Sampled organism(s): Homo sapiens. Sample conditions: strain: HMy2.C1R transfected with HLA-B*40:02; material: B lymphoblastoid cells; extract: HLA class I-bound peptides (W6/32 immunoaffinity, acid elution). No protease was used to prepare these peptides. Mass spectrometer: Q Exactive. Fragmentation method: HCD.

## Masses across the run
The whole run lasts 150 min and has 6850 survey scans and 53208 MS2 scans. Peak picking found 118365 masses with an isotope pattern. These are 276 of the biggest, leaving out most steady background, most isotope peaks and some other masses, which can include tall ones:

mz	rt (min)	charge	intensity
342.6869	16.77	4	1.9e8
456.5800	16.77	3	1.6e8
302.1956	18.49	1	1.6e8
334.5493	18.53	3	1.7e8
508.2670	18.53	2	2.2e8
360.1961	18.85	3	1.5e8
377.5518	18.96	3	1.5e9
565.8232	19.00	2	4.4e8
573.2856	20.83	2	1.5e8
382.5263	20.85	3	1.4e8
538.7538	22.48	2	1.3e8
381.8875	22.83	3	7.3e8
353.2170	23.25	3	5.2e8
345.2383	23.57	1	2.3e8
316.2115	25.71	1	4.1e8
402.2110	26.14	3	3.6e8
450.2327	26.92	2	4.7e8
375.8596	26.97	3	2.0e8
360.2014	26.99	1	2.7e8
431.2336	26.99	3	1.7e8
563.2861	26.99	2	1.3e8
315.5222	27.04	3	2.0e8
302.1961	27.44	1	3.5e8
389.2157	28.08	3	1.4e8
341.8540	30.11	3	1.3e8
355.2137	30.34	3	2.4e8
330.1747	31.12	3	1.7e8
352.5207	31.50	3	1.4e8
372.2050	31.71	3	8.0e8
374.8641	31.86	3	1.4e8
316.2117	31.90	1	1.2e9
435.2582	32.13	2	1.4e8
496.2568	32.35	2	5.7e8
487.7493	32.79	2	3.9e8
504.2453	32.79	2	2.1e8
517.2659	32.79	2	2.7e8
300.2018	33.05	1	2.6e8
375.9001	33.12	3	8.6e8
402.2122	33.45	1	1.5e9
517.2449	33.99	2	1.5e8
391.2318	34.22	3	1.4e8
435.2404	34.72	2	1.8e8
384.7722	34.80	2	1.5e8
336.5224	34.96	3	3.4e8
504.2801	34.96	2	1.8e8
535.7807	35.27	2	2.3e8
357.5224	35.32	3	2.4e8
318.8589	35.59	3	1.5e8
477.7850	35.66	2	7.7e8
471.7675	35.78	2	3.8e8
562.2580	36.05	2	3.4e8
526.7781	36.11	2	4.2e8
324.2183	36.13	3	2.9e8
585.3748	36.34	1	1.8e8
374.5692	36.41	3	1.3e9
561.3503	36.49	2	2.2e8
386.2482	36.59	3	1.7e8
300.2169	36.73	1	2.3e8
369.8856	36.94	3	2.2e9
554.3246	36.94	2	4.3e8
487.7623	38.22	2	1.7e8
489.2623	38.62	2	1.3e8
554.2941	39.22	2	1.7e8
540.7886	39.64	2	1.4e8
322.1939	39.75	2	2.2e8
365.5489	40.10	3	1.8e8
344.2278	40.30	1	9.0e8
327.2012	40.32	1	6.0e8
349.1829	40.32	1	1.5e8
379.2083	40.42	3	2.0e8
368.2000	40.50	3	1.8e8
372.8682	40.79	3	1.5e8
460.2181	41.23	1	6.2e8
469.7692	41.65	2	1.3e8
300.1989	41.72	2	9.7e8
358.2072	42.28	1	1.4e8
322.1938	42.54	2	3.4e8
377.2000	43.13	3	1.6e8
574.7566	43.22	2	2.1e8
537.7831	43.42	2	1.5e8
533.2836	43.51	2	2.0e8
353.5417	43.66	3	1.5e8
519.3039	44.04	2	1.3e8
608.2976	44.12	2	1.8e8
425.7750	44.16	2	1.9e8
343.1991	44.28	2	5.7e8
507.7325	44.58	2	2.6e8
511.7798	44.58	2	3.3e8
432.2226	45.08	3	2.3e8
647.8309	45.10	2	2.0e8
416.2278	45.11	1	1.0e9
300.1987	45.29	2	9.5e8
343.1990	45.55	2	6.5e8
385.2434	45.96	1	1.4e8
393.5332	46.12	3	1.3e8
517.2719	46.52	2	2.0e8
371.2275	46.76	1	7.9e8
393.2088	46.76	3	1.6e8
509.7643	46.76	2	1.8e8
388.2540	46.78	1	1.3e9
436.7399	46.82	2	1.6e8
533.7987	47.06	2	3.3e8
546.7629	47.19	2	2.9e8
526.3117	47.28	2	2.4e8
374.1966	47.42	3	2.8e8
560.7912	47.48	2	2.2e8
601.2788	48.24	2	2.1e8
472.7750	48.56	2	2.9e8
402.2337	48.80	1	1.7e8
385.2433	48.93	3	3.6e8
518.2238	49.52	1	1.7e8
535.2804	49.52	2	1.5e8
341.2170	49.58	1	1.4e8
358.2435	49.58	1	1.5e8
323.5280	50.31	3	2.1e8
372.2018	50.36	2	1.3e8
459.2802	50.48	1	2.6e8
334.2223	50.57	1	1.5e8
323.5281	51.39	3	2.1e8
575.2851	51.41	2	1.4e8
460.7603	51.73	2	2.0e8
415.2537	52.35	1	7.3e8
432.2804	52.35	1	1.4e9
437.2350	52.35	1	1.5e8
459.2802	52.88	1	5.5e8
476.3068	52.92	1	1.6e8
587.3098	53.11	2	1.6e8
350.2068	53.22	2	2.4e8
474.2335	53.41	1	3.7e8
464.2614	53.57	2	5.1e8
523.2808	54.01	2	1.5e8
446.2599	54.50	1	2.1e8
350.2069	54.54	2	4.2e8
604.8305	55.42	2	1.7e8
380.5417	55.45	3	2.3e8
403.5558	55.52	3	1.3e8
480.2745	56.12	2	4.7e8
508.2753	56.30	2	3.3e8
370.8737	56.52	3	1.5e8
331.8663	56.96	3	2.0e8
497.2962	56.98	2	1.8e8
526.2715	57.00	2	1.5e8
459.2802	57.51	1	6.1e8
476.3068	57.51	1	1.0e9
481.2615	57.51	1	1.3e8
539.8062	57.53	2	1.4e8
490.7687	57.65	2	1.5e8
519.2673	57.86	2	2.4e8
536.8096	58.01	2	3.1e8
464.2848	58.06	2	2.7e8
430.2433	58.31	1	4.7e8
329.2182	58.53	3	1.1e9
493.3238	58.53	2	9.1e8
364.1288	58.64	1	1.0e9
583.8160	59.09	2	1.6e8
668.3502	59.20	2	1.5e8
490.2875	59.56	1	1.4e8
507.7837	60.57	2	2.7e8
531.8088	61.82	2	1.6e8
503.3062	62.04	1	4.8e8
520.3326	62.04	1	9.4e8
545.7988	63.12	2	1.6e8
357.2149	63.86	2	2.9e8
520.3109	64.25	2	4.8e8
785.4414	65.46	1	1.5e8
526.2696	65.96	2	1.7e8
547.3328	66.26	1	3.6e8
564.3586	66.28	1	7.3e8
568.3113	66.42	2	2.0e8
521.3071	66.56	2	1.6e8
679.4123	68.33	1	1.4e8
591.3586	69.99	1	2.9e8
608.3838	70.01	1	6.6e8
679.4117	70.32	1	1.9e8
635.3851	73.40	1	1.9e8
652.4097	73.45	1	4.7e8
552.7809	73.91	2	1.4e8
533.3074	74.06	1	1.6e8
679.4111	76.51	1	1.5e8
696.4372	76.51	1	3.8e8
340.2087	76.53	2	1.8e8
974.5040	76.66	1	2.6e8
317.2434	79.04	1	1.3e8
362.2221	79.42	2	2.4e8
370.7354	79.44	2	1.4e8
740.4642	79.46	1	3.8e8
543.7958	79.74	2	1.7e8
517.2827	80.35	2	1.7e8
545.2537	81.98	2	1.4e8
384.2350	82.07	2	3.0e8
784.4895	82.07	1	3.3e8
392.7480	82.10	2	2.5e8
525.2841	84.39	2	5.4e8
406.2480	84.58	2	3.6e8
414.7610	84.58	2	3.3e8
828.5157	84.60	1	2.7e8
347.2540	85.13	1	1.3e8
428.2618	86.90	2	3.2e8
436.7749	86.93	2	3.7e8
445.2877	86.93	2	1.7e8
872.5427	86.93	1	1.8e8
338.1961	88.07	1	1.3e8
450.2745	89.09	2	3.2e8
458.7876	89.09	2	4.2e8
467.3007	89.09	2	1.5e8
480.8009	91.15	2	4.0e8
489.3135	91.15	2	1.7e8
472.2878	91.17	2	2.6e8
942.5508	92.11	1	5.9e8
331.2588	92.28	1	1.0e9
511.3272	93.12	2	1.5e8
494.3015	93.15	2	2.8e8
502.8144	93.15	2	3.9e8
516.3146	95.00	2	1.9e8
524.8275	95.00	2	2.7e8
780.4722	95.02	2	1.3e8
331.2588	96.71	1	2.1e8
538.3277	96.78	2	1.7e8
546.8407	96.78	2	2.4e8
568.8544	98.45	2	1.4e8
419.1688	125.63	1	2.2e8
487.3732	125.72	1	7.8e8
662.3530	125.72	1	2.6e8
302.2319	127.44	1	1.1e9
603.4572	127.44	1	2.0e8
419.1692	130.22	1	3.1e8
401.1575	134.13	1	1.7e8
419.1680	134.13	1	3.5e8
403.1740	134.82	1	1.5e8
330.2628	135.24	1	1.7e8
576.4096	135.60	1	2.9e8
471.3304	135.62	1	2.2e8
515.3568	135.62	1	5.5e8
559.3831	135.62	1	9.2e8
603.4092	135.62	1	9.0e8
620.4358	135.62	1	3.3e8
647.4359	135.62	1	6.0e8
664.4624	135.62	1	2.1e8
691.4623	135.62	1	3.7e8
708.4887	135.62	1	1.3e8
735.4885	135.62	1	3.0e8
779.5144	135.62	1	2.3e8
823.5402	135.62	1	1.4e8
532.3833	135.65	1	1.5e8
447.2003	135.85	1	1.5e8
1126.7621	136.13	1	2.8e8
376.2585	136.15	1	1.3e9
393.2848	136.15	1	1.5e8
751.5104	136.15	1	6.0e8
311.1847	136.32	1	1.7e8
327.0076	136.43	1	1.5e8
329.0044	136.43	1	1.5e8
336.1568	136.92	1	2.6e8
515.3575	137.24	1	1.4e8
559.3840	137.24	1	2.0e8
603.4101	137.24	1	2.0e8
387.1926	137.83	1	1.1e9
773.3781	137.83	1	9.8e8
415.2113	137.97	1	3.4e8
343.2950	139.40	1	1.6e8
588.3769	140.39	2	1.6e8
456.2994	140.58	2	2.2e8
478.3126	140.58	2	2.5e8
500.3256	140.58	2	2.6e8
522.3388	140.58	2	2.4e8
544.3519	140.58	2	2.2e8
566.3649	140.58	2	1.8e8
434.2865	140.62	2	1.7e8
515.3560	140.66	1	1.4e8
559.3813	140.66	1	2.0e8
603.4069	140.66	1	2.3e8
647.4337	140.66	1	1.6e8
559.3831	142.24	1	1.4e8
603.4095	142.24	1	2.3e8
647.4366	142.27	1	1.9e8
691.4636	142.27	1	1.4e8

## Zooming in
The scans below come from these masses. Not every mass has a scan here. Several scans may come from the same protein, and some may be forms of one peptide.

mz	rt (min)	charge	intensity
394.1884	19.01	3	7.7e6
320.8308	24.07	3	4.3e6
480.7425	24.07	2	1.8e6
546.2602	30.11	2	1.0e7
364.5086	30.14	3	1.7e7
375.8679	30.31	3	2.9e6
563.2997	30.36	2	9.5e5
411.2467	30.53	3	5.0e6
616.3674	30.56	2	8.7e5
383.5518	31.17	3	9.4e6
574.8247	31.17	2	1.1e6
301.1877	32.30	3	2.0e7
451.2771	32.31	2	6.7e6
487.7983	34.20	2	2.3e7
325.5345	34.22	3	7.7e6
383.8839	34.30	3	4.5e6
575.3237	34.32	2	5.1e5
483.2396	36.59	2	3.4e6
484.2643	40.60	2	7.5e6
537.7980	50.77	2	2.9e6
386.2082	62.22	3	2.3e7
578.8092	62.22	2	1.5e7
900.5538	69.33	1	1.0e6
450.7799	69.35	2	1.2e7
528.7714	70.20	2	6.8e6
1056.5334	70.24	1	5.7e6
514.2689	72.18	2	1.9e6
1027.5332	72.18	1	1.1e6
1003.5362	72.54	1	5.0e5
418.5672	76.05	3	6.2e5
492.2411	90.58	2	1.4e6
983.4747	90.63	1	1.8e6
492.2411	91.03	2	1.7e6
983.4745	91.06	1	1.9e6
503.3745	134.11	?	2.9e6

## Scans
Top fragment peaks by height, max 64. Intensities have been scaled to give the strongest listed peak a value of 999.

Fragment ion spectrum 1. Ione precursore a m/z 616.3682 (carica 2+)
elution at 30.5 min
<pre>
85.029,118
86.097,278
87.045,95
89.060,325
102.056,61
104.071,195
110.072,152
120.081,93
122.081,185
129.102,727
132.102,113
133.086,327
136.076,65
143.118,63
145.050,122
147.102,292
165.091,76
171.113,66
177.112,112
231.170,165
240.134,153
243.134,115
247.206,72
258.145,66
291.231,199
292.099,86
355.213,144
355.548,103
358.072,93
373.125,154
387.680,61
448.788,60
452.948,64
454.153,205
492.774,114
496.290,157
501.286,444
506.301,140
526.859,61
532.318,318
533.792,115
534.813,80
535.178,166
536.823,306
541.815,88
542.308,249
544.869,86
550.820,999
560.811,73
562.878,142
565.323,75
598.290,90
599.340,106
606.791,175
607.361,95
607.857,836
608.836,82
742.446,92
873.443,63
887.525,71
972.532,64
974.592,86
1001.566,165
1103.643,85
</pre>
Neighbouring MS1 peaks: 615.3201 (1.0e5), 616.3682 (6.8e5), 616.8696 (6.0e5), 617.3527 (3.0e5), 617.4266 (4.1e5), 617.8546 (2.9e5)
First choice: KEKEKVSTAVL - almost certain
From: 26S proteasome non-ATPase regulatory subunit 1 (PSMD1, Q99460)
Peak identities: {"550.820": "b10^2+", "607.857": "prec-NH3^2+", "501.286": "b9^2+", "86.097": "Imm-L/I", "542.308": "b10-NH3^2+", "231.170": "y2", "1001.566": "b9", "240.134": "b2-H2O", "492.774": "b9-NH3^2+", "132.102": "y1", "607.361": "prec-H2O^2+", "742.446": "b6", "541.815": "b10-H2O^2+", "974.592": "y9", "1103.643": "y10", "258.145": "b2", "102.056": "Imm-E"}

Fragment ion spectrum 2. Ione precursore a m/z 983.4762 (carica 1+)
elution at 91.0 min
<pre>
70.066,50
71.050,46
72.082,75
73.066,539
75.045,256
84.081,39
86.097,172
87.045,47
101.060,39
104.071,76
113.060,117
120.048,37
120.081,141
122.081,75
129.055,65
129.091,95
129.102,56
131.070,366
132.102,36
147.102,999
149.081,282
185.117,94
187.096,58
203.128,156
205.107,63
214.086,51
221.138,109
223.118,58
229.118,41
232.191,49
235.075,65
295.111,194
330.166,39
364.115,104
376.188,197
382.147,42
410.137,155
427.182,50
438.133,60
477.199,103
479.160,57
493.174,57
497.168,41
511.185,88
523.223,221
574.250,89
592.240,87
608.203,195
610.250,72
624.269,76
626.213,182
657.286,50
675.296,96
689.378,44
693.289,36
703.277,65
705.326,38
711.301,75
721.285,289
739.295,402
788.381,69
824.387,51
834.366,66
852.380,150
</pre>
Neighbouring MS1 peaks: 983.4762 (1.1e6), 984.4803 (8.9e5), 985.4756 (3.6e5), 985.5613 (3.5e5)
First choice: IDFM(+15.99)SEIL - highly likely
From: Condensin complex subunit 2 (NCAPH, Q15003)
Peak identities: {"739.295": "b6", "721.285": "b6-H2O", "523.223": "b4", "376.188": "b3", "86.097": "Imm-L/I", "410.137": "internal DFM(+15.99)", "852.380": "b7", "120.081": "Imm-F", "364.115": "internal M(+15.99)SE", "477.199": "internal M(+15.99)SEI", "675.296": "b6-CH4SO", "511.185": "internal FM(+15.99)SE", "592.240": "b5-H2O", "711.301": "a6", "610.250": "b5", "788.381": "b7-CH4SO", "834.366": "b7-H2O", "824.387": "a7", "497.168": "internal DFM(+15.99)S", "229.118": "b2", "330.166": "internal SEI", "132.102": "y1"}

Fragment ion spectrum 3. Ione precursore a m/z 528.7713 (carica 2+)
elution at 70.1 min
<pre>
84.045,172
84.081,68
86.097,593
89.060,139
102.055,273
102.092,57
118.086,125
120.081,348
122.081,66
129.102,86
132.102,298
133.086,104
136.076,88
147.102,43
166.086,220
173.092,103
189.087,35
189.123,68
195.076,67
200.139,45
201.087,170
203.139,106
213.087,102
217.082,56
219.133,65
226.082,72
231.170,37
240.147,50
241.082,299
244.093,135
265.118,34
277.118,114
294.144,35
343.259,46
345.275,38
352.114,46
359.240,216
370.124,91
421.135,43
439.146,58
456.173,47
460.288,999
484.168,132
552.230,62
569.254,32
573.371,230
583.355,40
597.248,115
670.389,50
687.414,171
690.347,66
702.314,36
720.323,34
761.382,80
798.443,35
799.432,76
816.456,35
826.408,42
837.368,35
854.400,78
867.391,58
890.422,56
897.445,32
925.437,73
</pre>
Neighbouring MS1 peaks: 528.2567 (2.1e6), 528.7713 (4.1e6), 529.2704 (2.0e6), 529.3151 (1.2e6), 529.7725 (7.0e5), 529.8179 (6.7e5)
First choice: (-17.03)-QEENITRAL - almost certain
From: DNA-directed RNA polymerases I, II, and III subunit RPABC1 (POLR2E, P19388)
Peak identities: {"460.288": "y4", "86.097": "Imm-L/I", "241.082": "b2", "132.102": "y1", "102.055": "Imm-E", "573.371": "y5", "359.240": "y3", "84.045": "a1", "687.414": "y6", "244.093": "internal EN", "484.168": "b4", "597.248": "b5", "203.139": "y2", "213.087": "a2", "370.124": "b3", "854.400": "b7", "799.432": "y7-NH3", "925.437": "b8", "226.082": "internal EN-H2O", "670.389": "y6-NH3", "456.173": "a4", "352.114": "b3-H2O", "826.408": "a7", "798.443": "y7-H2O", "816.456": "y7", "837.368": "b7-NH3", "897.445": "a8", "569.254": "a5"}

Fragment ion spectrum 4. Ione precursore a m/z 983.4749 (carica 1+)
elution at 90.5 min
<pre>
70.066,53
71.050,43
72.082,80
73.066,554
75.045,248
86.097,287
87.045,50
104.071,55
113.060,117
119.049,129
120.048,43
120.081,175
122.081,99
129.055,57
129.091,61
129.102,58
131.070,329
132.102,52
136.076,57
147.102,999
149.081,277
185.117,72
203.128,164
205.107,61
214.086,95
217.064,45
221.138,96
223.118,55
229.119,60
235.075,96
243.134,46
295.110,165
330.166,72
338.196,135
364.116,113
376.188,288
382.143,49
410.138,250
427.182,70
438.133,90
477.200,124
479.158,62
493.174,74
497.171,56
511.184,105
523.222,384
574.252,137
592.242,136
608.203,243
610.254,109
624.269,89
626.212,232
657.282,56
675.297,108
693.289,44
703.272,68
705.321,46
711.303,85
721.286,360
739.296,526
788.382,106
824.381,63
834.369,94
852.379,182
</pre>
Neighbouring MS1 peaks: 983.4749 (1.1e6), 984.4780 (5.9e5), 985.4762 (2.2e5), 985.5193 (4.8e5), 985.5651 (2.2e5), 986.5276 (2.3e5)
Same precursor as scan 2 and at about the same time. Recurring here: scan 2's b2, b3, b4, b5, b6, b7 and y1.
First choice: IDFM(+15.99)SEIL - almost certain
From: Condensin complex subunit 2 (NCAPH, Q15003)
Peak identities: {"739.296": "b6", "523.222": "b4", "721.286": "b6-H2O", "376.188": "b3", "86.097": "Imm-L/I", "410.138": "internal DFM(+15.99)", "852.379": "b7", "120.081": "Imm-F", "592.242": "b5-H2O", "477.200": "internal M(+15.99)SEI", "364.116": "internal M(+15.99)SE", "610.254": "b5", "675.297": "b6-CH4SO", "788.382": "b7-CH4SO", "511.184": "internal FM(+15.99)SE", "834.369": "b7-H2O", "711.303": "a6", "330.166": "internal SEI", "824.381": "a7", "229.119": "b2", "497.171": "internal DFM(+15.99)S", "132.102": "y1", "382.143": "internal FM(+15.99)S"}

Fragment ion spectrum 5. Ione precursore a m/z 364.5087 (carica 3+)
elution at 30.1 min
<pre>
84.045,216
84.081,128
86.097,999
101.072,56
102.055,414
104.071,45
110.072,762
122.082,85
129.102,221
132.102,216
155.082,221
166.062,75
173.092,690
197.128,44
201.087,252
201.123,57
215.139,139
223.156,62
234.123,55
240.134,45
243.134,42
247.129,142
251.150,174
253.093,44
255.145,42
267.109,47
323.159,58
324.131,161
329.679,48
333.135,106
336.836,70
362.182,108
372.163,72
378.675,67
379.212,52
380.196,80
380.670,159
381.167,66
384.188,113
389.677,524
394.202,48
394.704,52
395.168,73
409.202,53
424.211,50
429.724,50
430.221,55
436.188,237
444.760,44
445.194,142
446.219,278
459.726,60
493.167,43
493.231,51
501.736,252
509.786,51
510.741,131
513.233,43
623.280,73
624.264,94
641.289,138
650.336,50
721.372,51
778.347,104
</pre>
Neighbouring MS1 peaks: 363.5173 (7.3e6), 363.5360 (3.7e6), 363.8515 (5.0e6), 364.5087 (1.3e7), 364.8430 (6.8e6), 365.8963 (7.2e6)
First choice: AELHQEHDL - almost certain
From: CCR4-NOT transcription complex subunit 1 (CNOT1, A5YKK6)
Peak identities: {"86.097": "Imm-L/I", "110.072": "Imm-H", "173.092": "a2", "389.677": "y6^2+", "102.055": "Imm-E", "446.219": "y7^2+", "201.087": "b2", "501.736": "y8-H2O^2+", "132.102": "y1", "84.045": "Imm-E-H2O", "251.150": "internal LH", "380.670": "y6-H2O^2+", "247.129": "y2", "215.139": "internal EL-CO", "641.289": "y5", "510.741": "y8^2+", "384.188": "y3", "362.182": "internal ELH-H2O", "778.347": "y6", "624.264": "y5-NH3", "380.196": "internal ELH", "395.168": "internal HQE", "623.280": "y5-H2O", "381.167": "y6-NH3^2+", "223.156": "internal LH-CO", "101.072": "Imm-Q", "267.109": "internal EH", "253.093": "internal HD", "513.233": "y4", "243.134": "internal EL"}

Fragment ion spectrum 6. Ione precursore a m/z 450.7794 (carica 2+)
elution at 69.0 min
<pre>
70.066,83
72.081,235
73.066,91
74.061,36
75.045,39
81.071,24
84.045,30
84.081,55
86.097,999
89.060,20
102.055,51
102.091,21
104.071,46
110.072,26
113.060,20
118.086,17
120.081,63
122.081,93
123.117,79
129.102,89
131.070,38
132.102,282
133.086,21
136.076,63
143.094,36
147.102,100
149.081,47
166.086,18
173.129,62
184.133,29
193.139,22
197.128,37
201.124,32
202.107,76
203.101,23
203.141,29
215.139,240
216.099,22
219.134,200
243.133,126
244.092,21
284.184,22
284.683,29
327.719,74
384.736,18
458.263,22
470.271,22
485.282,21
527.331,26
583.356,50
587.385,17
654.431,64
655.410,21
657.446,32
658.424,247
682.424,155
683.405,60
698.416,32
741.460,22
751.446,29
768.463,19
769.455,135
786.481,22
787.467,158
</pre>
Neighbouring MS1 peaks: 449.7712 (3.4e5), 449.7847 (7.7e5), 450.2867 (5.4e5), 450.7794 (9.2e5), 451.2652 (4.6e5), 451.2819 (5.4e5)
First choice: LEARLVSL - almost certain
From: 26S proteasome non-ATPase regulatory subunit 11 (PSMD11, O00231)
Peak identities: {"86.097": "Imm-L/I", "132.102": "y1", "658.424": "y6", "215.139": "a2", "72.081": "Imm-V", "219.134": "y2", "787.467": "y7", "682.424": "b6", "769.455": "b7", "243.133": "b2", "654.431": "a6", "102.055": "Imm-E", "583.356": "b5", "201.124": "y2-H2O", "84.045": "Imm-E-H2O", "751.446": "b7-H2O", "741.460": "a7", "470.271": "b4", "587.385": "y5"}

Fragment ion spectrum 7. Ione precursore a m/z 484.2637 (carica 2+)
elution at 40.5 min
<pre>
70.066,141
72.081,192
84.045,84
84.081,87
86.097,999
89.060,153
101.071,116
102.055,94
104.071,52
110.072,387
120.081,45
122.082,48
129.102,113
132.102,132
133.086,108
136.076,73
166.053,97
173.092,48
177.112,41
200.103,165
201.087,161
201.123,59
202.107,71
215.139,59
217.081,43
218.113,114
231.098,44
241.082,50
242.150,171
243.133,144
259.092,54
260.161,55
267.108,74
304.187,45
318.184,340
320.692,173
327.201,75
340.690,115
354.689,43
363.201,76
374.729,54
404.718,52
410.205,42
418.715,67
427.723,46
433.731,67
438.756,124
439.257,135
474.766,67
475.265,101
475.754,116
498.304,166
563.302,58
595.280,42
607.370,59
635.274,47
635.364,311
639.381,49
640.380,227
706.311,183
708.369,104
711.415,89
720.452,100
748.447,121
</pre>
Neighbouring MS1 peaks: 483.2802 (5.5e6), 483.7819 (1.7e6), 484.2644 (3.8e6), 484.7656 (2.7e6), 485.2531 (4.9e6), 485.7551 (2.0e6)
First choice: HEKEALQL - highly likely
From: 26S proteasome non-ATPase regulatory subunit 1 (PSMD1, Q99460)
Peak identities: {"86.097": "Imm-L/I", "110.072": "Imm-H", "242.150": "y2-H2O", "243.133": "y2-NH3", "132.102": "y1", "475.754": "prec-NH3^2+", "101.071": "Imm-Q", "708.369": "b6", "475.265": "prec-H2O^2+", "102.055": "Imm-E", "84.081": "Imm-K-NH3", "84.045": "Imm-E-H2O", "267.108": "b2", "418.715": "b7^2+", "260.161": "y2", "354.689": "b6^2+", "595.280": "b5", "410.205": "b7-NH3^2+"}

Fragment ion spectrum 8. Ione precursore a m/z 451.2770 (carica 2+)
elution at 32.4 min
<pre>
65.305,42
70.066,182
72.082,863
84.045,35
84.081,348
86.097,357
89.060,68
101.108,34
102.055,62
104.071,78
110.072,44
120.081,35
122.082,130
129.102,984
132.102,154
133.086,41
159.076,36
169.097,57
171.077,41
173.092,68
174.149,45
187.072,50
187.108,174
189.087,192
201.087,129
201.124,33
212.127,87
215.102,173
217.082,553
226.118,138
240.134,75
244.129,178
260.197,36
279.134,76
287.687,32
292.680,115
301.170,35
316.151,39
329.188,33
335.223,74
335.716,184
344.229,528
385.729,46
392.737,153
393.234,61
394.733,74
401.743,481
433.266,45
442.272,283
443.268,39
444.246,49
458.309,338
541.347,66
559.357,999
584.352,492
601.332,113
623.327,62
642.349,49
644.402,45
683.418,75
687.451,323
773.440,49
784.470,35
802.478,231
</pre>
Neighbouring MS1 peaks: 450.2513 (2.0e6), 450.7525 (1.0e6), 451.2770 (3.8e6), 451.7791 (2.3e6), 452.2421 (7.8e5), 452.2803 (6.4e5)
First choice: VDKTGRIL - highly likely
Peak identities: {"559.357": "y5", "72.082": "Imm-V", "344.229": "y6^2+", "401.743": "y7^2+", "86.097": "Imm-L/I", "84.081": "Imm-K-NH3", "458.309": "y4", "687.451": "y6", "442.272": "prec-H2O^2+", "802.478": "y7", "335.716": "y6-NH3^2+", "244.129": "internal DK", "187.108": "a2", "215.102": "b2", "132.102": "y1", "392.737": "y7-H2O^2+", "335.223": "y6-H2O^2+", "541.347": "y5-H2O", "393.234": "y7-NH3^2+", "444.246": "b4", "385.729": "b7^2+", "159.076": "internal TG", "784.470": "y7-H2O", "101.108": "Imm-K", "329.188": "b6^2+"}

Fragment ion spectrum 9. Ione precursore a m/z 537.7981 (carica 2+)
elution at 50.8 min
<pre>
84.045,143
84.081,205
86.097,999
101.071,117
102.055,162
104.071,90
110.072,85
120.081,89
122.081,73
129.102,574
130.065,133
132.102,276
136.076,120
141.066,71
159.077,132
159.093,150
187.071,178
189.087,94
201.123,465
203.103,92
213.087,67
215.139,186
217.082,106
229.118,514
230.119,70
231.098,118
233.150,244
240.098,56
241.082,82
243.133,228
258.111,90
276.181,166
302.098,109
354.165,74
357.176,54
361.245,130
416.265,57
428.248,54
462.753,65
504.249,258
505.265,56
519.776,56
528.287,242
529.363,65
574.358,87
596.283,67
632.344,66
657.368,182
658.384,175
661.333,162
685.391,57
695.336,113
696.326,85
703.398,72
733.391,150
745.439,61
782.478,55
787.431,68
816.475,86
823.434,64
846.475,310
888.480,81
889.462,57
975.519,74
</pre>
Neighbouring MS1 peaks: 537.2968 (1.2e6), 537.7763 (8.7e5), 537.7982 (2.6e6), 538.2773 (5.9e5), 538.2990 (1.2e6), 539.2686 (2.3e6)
First choice: VELTKPM(+15.99)QI - almost certain
From: CCR4-NOT transcription complex subunit 1 (CNOT1, A5YKK6)
Peak identities: {"86.097": "Imm-L/I", "229.118": "b2", "201.123": "a2", "846.475": "y7", "132.102": "y1", "504.249": "y4", "243.133": "y2-NH3", "84.081": "Imm-K-NH3", "102.055": "Imm-E", "733.391": "y6", "84.045": "Imm-E-H2O", "101.071": "Imm-Q", "975.519": "y8", "230.119": "b2 isotope", "632.344": "y5", "782.478": "y7-CH4SO"}

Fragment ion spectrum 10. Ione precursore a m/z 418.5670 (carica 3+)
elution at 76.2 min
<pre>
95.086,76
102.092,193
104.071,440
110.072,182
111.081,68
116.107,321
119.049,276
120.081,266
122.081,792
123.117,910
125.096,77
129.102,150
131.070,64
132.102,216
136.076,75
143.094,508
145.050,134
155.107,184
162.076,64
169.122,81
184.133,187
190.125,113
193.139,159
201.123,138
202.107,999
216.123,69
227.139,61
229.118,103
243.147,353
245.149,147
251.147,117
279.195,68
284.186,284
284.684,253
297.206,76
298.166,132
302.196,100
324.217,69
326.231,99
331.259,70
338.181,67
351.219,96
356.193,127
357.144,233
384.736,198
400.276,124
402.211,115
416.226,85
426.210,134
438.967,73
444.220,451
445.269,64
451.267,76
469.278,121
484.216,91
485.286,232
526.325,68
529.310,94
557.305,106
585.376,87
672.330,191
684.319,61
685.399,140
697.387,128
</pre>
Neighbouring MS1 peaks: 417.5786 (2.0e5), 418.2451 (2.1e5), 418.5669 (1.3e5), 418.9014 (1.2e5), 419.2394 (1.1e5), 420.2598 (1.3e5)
First choice: REASIDILHSI - almost certain
From: 26S proteasome non-ATPase regulatory subunit 11 (PSMD11, O00231)
Peak identities: {"444.220": "b4", "132.102": "y1", "672.330": "b6", "110.072": "Imm-H", "201.123": "y2-H2O", "426.210": "b4-H2O", "697.387": "y6", "356.193": "y3", "469.278": "y4", "557.305": "b5", "529.310": "a5", "416.226": "a4", "451.267": "y4-H2O", "338.181": "y3-H2O"}

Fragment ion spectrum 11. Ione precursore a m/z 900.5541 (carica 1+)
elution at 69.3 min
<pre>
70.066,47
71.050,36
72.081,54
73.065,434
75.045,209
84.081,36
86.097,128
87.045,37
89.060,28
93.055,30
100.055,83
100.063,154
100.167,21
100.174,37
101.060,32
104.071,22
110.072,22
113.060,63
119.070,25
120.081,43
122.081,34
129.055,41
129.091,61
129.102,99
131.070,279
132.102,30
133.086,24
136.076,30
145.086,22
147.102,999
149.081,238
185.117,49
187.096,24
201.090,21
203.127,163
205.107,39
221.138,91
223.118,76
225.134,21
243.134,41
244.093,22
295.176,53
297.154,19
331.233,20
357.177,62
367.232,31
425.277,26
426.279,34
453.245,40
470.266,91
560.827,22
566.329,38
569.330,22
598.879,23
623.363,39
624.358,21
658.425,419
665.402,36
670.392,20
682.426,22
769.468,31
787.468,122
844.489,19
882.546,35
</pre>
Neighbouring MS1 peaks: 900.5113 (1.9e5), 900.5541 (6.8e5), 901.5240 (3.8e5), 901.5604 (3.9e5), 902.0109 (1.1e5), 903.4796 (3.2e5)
Same neutral mass as scan 6, at another charge and at about the same time. Recurring here: that scan's b2, b6, y1, y6 and y7.
First choice: LEARLVSL - almost certain
From: 26S proteasome non-ATPase regulatory subunit 11 (PSMD11, O00231)
Peak identities: {"658.425": "y6", "86.097": "Imm-L/I", "787.468": "y7", "72.081": "Imm-V", "243.134": "b2", "453.245": "b4-NH3", "566.329": "b5-NH3", "665.402": "b6-NH3", "882.546": "prec-H2O", "132.102": "y1", "682.426": "b6"}

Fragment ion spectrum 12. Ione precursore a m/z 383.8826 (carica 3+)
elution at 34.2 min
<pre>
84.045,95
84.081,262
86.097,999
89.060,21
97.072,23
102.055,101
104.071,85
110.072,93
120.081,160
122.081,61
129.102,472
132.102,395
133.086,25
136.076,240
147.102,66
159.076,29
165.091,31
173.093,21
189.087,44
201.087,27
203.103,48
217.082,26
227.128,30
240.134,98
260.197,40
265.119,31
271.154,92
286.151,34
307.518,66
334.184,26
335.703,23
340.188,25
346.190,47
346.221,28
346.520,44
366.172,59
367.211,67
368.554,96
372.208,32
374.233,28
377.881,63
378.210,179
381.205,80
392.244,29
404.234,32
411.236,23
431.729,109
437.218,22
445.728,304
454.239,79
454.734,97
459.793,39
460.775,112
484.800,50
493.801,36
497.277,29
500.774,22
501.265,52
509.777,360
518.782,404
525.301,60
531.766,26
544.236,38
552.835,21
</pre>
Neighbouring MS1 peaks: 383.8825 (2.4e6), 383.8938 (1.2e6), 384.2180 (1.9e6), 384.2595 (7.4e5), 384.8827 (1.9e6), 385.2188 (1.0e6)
First choice: RERATFEKL - highly likely
From: tRNA endonuclease ANKZF1 (ANKZF1, Q9H8Y5)
Peak identities: {"86.097": "Imm-L/I", "132.102": "y1", "509.777": "b8^2+", "445.728": "b7^2+", "84.081": "Imm-K-NH3", "378.210": "prec-NH3^3+", "120.081": "Imm-F", "102.055": "Imm-E", "84.045": "Imm-E-H2O", "381.205": "b6^2+", "377.881": "prec-H2O^3+", "501.265": "b8-NH3^2+", "346.190": "y6-NH3^2+", "260.197": "y2", "286.151": "b2", "497.277": "y8^2+", "500.774": "b8-H2O^2+", "437.218": "b7-NH3^2+", "173.093": "internal AT"}

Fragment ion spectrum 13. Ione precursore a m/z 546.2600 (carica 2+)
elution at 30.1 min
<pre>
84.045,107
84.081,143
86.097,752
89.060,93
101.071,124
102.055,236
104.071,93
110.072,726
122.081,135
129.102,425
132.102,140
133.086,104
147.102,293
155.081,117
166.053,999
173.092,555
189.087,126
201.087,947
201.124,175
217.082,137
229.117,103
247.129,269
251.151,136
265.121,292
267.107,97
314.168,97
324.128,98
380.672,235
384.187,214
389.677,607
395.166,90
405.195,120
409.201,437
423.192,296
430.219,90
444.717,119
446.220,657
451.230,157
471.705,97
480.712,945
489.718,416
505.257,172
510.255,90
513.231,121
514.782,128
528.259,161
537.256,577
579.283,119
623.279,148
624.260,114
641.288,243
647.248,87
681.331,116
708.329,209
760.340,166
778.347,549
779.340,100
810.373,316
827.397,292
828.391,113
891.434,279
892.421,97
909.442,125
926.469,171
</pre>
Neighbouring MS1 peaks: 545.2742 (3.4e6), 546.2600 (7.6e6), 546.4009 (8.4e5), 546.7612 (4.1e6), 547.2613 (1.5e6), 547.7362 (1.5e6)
Same neutral mass as scan 5, at another charge and at about the same time. The peaks in common include that scan's y1, y2, y3, y4, y5, y6, y6^2+ and y7^2+.
First choice: AELHQEHDL - almost certain
From: CCR4-NOT transcription complex subunit 1 (CNOT1, A5YKK6)
Peak identities: {"201.087": "b2", "480.712": "b8^2+", "86.097": "Imm-L/I", "110.072": "Imm-H", "446.220": "y7^2+", "389.677": "y6^2+", "537.256": "prec-H2O^2+", "173.092": "a2", "778.347": "y6", "891.434": "y7", "247.129": "y2", "641.288": "y5", "102.055": "Imm-E", "380.672": "y6-H2O^2+", "384.187": "y3", "708.329": "b6", "760.340": "y6-H2O", "451.230": "b4", "623.279": "y5-H2O", "132.102": "y1", "251.151": "internal LH", "101.071": "Imm-Q", "513.231": "y4", "579.283": "b5", "624.260": "y5-NH3", "84.045": "Imm-E-H2O", "229.117": "y2-H2O", "471.705": "b8-H2O^2+", "314.168": "b3", "267.107": "internal EH", "395.166": "internal HQE"}

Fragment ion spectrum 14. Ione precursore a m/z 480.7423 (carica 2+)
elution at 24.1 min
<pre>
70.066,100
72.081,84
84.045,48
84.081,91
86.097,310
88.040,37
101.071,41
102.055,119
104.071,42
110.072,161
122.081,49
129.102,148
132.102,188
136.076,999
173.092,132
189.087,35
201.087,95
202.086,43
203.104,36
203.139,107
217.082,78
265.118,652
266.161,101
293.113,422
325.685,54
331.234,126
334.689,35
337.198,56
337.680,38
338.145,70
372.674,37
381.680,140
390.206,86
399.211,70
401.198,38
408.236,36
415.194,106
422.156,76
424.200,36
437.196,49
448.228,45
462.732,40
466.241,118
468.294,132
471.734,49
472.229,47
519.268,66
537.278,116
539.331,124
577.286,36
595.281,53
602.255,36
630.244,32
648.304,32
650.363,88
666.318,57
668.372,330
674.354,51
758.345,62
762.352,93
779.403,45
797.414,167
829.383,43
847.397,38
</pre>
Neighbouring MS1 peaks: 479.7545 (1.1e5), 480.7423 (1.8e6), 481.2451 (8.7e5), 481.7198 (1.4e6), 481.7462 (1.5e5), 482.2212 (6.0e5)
First choice: YEEAHKAL - almost certain
From: N-glycosylase/DNA lyase (OGG1, O15527)
Peak identities: {"136.076": "Imm-Y", "265.118": "a2", "293.113": "b2", "668.372": "y6", "86.097": "Imm-L/I", "132.102": "y1", "797.414": "y7", "110.072": "Imm-H", "173.092": "internal EA-CO", "468.294": "y4", "331.234": "y3", "539.331": "y5", "102.055": "Imm-E", "466.241": "internal EAHK", "203.139": "y2", "415.194": "b7^2+", "266.161": "internal HK", "201.087": "internal EA", "84.081": "Imm-K-NH3", "650.363": "y6-H2O", "390.206": "y7-H2O^2+", "422.156": "b3", "399.211": "y7^2+", "338.145": "internal EAH", "758.345": "b6", "337.198": "internal AHK", "325.685": "y6-H2O^2+", "471.734": "prec-H2O^2+", "84.045": "Imm-E-H2O", "472.229": "prec-NH3^2+", "779.403": "y7-H2O", "829.383": "b7", "408.236": "internal AHKA", "334.689": "y6^2+"}

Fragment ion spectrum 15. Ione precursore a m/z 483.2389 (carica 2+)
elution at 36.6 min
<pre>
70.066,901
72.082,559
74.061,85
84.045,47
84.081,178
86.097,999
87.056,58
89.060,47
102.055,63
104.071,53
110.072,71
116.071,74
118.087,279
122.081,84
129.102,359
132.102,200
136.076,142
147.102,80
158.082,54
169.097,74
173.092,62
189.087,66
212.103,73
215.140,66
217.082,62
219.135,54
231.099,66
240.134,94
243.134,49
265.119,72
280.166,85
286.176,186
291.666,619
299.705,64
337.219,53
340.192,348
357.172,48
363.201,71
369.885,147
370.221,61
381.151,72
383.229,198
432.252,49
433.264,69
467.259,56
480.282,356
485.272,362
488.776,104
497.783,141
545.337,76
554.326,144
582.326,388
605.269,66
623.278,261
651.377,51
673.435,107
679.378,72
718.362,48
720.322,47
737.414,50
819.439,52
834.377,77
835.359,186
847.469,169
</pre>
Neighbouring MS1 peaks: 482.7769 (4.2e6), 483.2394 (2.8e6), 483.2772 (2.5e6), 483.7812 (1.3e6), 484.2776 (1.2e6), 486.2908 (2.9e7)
First choice: LEHGADPNL - highly likely
From: Ankyrin repeat domain-containing protein 26 (ANKRD26, Q9UPS8)
Peak identities: {"86.097": "Imm-L/I", "70.066": "Imm-P", "623.278": "b6", "132.102": "y1", "835.359": "y8-NH3", "834.377": "b8", "381.151": "internal HGAD", "110.072": "Imm-H", "605.269": "b6-H2O", "215.140": "a2", "102.055": "Imm-E", "87.056": "Imm-N", "243.134": "b2", "84.045": "Imm-E-H2O"}

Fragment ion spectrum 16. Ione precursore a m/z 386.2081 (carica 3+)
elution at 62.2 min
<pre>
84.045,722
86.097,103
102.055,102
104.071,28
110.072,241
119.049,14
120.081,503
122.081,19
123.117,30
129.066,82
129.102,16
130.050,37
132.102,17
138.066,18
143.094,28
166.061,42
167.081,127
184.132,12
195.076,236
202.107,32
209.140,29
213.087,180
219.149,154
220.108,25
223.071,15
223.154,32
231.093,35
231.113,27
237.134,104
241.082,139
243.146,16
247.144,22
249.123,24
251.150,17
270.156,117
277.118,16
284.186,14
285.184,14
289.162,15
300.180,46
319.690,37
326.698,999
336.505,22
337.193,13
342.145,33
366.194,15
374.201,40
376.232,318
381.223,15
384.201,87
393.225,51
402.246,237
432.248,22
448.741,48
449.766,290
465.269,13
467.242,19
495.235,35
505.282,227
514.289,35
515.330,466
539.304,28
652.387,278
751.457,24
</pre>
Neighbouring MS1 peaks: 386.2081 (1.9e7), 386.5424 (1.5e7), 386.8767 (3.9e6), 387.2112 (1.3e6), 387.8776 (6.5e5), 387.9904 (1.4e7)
First choice: EEFVHINRL - almost certain
From: Lipopolysaccharide-responsive and beige-like anchor protein (LRBA, P50851)
Peak identities: {"326.698": "y5^2+", "84.045": "Imm-E-H2O", "120.081": "Imm-F", "515.330": "y4", "376.232": "y6^2+", "449.766": "y7^2+", "652.387": "y5", "110.072": "Imm-H", "402.246": "y3", "505.282": "y8-H2O^2+", "219.149": "internal FV-CO", "241.082": "b2-H2O", "237.134": "internal VH", "86.097": "Imm-L/I", "102.055": "a1", "384.201": "internal FVH", "300.180": "y7^3+", "514.289": "y8^2+", "223.154": "internal HI-CO", "209.140": "internal VH-CO", "751.457": "y6", "249.123": "internal EF-CO", "247.144": "internal FV", "251.150": "internal HI", "132.102": "y1", "277.118": "internal EF"}

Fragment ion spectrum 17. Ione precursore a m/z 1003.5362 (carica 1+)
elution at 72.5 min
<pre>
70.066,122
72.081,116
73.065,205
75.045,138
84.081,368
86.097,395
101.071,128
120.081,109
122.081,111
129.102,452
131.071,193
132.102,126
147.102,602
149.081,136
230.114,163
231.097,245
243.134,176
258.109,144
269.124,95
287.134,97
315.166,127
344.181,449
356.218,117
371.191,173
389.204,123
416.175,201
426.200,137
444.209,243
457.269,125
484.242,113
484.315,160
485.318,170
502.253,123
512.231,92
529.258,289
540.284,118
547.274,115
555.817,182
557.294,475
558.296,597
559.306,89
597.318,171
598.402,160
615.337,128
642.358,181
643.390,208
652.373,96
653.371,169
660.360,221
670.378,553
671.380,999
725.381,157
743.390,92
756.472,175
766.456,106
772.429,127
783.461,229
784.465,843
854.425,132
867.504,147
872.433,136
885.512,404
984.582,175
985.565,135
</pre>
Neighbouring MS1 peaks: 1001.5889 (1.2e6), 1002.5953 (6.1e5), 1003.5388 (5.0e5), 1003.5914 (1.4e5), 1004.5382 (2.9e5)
First choice: TEILGTQEI - almost certain
From: EH domain-binding protein 1-like protein 1 (EHBP1L1, Q8N3D4)
Peak identities: {"344.181": "b3", "86.097": "Imm-L/I", "529.258": "y5-H2O", "231.097": "b2", "660.360": "y6", "416.175": "internal GTQE", "243.134": "y2-H2O", "371.191": "y3-H2O", "597.318": "b6-H2O", "725.381": "b7-H2O", "872.433": "b8", "854.425": "b8-H2O", "615.337": "b6", "101.071": "Imm-Q", "132.102": "y1", "457.269": "b4", "389.204": "y3", "356.218": "internal EIL", "547.274": "y5", "287.134": "internal GTQ", "269.124": "internal GTQ-H2O", "743.390": "b7"}

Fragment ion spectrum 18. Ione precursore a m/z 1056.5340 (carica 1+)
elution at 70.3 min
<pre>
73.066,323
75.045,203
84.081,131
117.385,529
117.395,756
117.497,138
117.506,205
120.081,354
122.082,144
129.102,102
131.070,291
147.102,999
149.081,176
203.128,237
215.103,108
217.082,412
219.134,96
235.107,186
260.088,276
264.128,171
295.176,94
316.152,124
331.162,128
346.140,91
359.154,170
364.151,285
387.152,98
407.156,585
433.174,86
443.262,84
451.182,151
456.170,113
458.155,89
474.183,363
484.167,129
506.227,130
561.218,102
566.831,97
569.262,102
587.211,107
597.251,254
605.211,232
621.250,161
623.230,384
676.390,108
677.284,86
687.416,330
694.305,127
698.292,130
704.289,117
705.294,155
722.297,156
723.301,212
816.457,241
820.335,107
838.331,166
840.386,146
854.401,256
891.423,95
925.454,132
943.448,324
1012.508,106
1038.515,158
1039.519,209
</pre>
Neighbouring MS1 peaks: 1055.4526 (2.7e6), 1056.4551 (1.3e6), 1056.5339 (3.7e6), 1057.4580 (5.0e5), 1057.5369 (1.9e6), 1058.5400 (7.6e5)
Same neutral mass as scan 3, at another charge and at about the same time. The peaks in common include scan 3's b4, b5, b7, y6 and y7.
First choice: (-17.03)-QEENITRAL - highly likely
From: DNA-directed RNA polymerases I, II, and III subunit RPABC1 (POLR2E, P19388)
Peak identities: {"687.416": "y6", "854.401": "b7", "597.251": "b5", "816.457": "y7", "1038.515": "prec-H2O", "698.292": "b6", "484.167": "b4", "456.170": "a4", "443.262": "y4-NH3"}
Probably mixed in: SEFSGDVDSL [z=1] - b2 217.082, y2 219.134, b3 364.151, b4 451.182, b6 623.230, b7 722.297

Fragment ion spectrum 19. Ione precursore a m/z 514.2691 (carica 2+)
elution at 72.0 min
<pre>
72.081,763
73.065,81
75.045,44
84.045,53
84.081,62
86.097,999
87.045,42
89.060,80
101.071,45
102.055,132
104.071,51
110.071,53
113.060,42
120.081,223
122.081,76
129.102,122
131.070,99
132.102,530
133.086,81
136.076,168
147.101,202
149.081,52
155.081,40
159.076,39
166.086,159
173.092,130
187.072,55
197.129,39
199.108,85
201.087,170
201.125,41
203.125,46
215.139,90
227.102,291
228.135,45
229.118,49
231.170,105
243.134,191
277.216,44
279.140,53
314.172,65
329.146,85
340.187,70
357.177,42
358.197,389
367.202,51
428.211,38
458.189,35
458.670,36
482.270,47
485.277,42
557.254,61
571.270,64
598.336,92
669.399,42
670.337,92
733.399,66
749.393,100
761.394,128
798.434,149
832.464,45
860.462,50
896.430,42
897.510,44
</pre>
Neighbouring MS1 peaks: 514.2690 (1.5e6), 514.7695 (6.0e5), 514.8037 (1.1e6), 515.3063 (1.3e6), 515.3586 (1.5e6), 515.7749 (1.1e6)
First choice: IEAEQVPEL - almost certain
From: Proteasome adapter and scaffold protein ECM29 (ECPAS, Q5VYK3)
Peak identities: {"86.097": "Imm-L/I", "72.081": "Imm-V", "132.102": "y1", "358.197": "y3", "227.102": "internal PE", "243.134": "b2", "201.087": "internal EA", "102.055": "Imm-E", "173.092": "internal EA-CO", "749.393": "b7-H2O", "670.337": "b6", "215.139": "a2", "329.146": "internal AEQ", "199.108": "internal PE-CO", "340.187": "y3-H2O", "314.172": "b3", "571.270": "b5", "84.045": "Imm-E-H2O", "101.071": "Imm-Q", "228.135": "internal QV", "357.177": "internal EQV", "896.430": "b8", "197.129": "internal VP", "428.211": "internal AEQV", "458.189": "internal EAEQ"}

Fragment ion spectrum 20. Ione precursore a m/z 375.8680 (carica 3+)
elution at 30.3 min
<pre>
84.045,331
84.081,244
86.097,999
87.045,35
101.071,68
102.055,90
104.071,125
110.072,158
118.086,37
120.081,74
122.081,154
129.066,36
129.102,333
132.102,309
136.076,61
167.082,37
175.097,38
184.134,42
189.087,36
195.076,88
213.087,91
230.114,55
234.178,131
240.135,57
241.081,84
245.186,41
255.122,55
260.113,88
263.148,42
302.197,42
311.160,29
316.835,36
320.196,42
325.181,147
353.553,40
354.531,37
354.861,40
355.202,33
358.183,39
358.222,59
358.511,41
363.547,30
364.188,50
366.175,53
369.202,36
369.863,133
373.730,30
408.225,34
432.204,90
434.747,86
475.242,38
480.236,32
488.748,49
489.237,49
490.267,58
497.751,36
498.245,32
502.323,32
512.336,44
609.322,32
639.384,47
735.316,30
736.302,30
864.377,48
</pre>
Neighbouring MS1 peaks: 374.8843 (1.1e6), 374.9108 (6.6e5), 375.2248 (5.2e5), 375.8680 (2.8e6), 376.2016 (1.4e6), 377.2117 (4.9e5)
First choice: QETQHEKIL - almost certain
From: 26S proteasome non-ATPase regulatory subunit 1 (PSMD1, Q99460)
Peak identities: {"86.097": "Imm-L/I", "84.045": "Imm-E-H2O", "132.102": "y1", "84.081": "Imm-K-NH3", "110.072": "Imm-H", "369.863": "prec-H2O^3+", "432.204": "b7-H2O^2+", "102.055": "Imm-E", "434.747": "y7^2+", "241.081": "b2-NH3", "101.071": "a1", "490.267": "y8-H2O^2+", "230.114": "a2", "489.237": "b8-NH3^2+", "488.748": "b8-H2O^2+", "864.377": "b7-NH3", "639.384": "y5", "320.196": "y5^2+", "245.186": "y2", "497.751": "b8^2+", "502.323": "y4"}

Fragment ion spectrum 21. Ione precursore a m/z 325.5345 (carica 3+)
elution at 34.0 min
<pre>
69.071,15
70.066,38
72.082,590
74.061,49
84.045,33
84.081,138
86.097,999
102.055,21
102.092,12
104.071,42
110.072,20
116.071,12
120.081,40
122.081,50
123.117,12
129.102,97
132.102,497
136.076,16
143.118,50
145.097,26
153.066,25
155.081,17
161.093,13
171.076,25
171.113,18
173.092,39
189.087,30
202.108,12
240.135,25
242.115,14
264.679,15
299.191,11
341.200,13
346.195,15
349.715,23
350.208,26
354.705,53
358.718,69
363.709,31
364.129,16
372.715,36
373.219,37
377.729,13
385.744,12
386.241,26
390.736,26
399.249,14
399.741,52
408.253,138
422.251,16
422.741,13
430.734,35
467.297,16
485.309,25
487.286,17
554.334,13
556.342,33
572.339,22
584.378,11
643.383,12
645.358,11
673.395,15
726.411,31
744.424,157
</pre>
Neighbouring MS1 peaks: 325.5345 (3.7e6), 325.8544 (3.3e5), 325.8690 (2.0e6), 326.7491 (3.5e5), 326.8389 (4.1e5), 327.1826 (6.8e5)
Against scan 1, this peptide measures about 257.14 Da lighter. Shared peaks include scan 1's y1. Moved by the same mass, divided by the ion's charge: scan 1's b6 to 485.309 (b4 here), b9 to 744.424 (b7 here), b9^2+ to 372.715 (b7^2+ here), b10^2+ to 422.251 (b8^2+ here).
First choice: KEKVSTAVL - almost certain
From: 26S proteasome non-ATPase regulatory subunit 1 (PSMD1, Q99460)
Peak identities: {"86.097": "Imm-L/I", "72.082": "Imm-V", "132.102": "y1", "744.424": "b7", "84.081": "Imm-K-NH3", "143.118": "internal AV-CO", "74.061": "Imm-T", "173.092": "internal TA", "372.715": "b7^2+", "84.045": "Imm-E-H2O", "363.709": "b7-H2O^2+", "726.411": "b7-H2O", "189.087": "internal ST", "386.241": "b3", "145.097": "internal TA-CO", "240.135": "b2-H2O", "171.076": "internal ST-H2O", "485.309": "b4", "572.339": "b5", "102.055": "Imm-E", "171.113": "internal AV", "155.081": "internal TA-H2O", "467.297": "b4-H2O", "422.251": "b8^2+", "673.395": "b6", "161.093": "internal ST-CO", "554.334": "b5-H2O"}

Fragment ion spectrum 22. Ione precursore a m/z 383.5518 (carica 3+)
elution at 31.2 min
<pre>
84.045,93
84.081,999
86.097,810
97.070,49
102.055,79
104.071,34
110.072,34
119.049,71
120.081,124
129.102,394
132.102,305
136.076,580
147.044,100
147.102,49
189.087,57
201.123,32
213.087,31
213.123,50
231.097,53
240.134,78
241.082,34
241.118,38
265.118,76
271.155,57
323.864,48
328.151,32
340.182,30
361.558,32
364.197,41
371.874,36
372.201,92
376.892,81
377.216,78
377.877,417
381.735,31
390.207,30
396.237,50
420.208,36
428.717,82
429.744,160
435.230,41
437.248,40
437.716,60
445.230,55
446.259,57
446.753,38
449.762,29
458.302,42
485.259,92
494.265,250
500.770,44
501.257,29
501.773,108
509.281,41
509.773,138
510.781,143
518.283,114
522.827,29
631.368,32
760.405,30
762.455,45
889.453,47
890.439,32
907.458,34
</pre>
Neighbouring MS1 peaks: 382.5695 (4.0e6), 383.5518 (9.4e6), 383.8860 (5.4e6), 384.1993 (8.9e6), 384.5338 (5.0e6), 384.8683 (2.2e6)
First choice: KEEAFRQKL - almost certain
From: Hepatocyte nuclear factor 1-beta (HNF1B, P35680)
Peak identities: {"84.081": "Imm-K-NH3", "86.097": "Imm-L/I", "377.877": "prec-NH3^3+", "132.102": "y1", "510.781": "y8^2+", "120.081": "Imm-F", "501.773": "y8-H2O^2+", "84.045": "Imm-E-H2O", "372.201": "b6-H2O^2+", "102.055": "Imm-E", "240.134": "b2-H2O", "446.259": "y7^2+", "445.230": "b7^2+", "889.453": "b7", "762.455": "y6", "500.770": "b8-NH3^2+", "509.281": "b8^2+", "437.248": "y7-H2O^2+", "241.118": "b2-NH3", "381.735": "y6^2+"}

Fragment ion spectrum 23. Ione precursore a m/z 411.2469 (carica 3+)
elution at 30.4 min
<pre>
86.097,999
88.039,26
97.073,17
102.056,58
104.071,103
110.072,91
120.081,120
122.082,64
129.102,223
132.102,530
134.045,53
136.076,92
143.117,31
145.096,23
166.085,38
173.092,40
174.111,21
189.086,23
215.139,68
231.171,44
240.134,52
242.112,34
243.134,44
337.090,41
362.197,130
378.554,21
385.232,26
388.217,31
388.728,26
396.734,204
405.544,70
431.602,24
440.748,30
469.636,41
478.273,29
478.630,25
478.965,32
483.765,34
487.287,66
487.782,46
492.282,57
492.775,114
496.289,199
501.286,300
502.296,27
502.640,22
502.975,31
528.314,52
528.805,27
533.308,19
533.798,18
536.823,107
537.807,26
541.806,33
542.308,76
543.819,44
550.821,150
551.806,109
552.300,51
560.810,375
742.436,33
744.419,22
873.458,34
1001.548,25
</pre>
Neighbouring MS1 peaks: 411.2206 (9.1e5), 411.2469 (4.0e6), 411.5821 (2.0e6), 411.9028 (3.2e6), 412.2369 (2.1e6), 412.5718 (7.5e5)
The same neutral mass as scan 1, at another charge and at about the same time. Shared peaks include that scan's b9^2+, b10^2+, y1 and y2.
First choice: KEKEKVSTAVL - highly likely
From: 26S proteasome non-ATPase regulatory subunit 1 (PSMD1, Q99460)
Peak identities: {"86.097": "Imm-L/I", "132.102": "y1", "501.286": "b9^2+", "550.821": "b10^2+", "492.775": "b9-NH3^2+", "542.308": "b10-NH3^2+", "102.056": "Imm-E", "492.282": "b9-H2O^2+", "240.134": "b2-H2O", "231.171": "y2", "173.092": "internal TA", "189.086": "internal ST", "145.096": "internal TA-CO"}

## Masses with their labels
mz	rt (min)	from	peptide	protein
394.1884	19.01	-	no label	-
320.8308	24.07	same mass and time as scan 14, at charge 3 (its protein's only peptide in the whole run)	YEEAHKAL	OGG1 (rests on one peptide)
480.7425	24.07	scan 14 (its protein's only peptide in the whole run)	YEEAHKAL	OGG1 (rests on one peptide)
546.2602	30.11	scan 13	AELHQEHDL	CNOT1
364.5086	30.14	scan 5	AELHQEHDL	CNOT1
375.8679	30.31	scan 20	QETQHEKIL	PSMD1
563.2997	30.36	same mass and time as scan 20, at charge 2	QETQHEKIL	PSMD1
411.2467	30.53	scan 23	KEKEKVSTAVL	PSMD1
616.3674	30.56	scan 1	KEKEKVSTAVL	PSMD1
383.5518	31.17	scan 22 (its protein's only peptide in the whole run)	KEEAFRQKL	HNF1B (rests on one peptide)
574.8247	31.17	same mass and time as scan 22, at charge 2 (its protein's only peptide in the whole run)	KEEAFRQKL	HNF1B (rests on one peptide)
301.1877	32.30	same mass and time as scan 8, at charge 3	VDKTGRIL	-
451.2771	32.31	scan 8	VDKTGRIL	-
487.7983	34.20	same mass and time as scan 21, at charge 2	KEKVSTAVL	PSMD1
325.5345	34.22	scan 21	KEKVSTAVL	PSMD1
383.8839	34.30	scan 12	RERATFEKL	ANKZF1
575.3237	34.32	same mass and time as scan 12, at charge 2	RERATFEKL	ANKZF1
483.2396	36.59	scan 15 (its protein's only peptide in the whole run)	LEHGADPNL	ANKRD26 (rests on one peptide)
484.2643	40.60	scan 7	HEKEALQL	PSMD1
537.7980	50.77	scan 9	VELTKPM(+15.99)QI	CNOT1
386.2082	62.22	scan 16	EEFVHINRL	LRBA
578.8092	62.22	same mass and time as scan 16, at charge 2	EEFVHINRL	LRBA
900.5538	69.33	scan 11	LEARLVSL	PSMD11
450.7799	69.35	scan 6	LEARLVSL	PSMD11
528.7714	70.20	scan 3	(-17.03)-QEENITRAL	POLR2E
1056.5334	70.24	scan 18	(-17.03)-QEENITRAL	POLR2E
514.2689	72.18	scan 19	IEAEQVPEL	ECPAS
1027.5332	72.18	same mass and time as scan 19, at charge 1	IEAEQVPEL	ECPAS
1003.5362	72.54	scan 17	TEILGTQEI	EHBP1L1
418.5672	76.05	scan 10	REASIDILHSI	PSMD11
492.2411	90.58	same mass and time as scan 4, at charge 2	IDFM(+15.99)SEIL	NCAPH
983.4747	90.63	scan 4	IDFM(+15.99)SEIL	NCAPH
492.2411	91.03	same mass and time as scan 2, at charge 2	IDFM(+15.99)SEIL	NCAPH
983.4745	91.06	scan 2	IDFM(+15.99)SEIL	NCAPH
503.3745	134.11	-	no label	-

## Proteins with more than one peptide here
- Scans 1, 7, 20, 21 and 23: 4 peptides of 26S proteasome non-ATPase regulatory subunit 1 (PSMD1, Q99460). These scans cover residues 415-422, 537-545 and 823-833 of its 953 residues.
- Scans 5, 9 and 13: 2 peptides of CCR4-NOT transcription complex subunit 1 (CNOT1, A5YKK6). These scans cover residues 1267-1275 and 2082-2090 of its 2376 residues.
- Scans 6, 10 and 11: 2 peptides of 26S proteasome non-ATPase regulatory subunit 11 (PSMD11, O00231). These scans cover residues 20-30 and 129-136 of its 422 residues.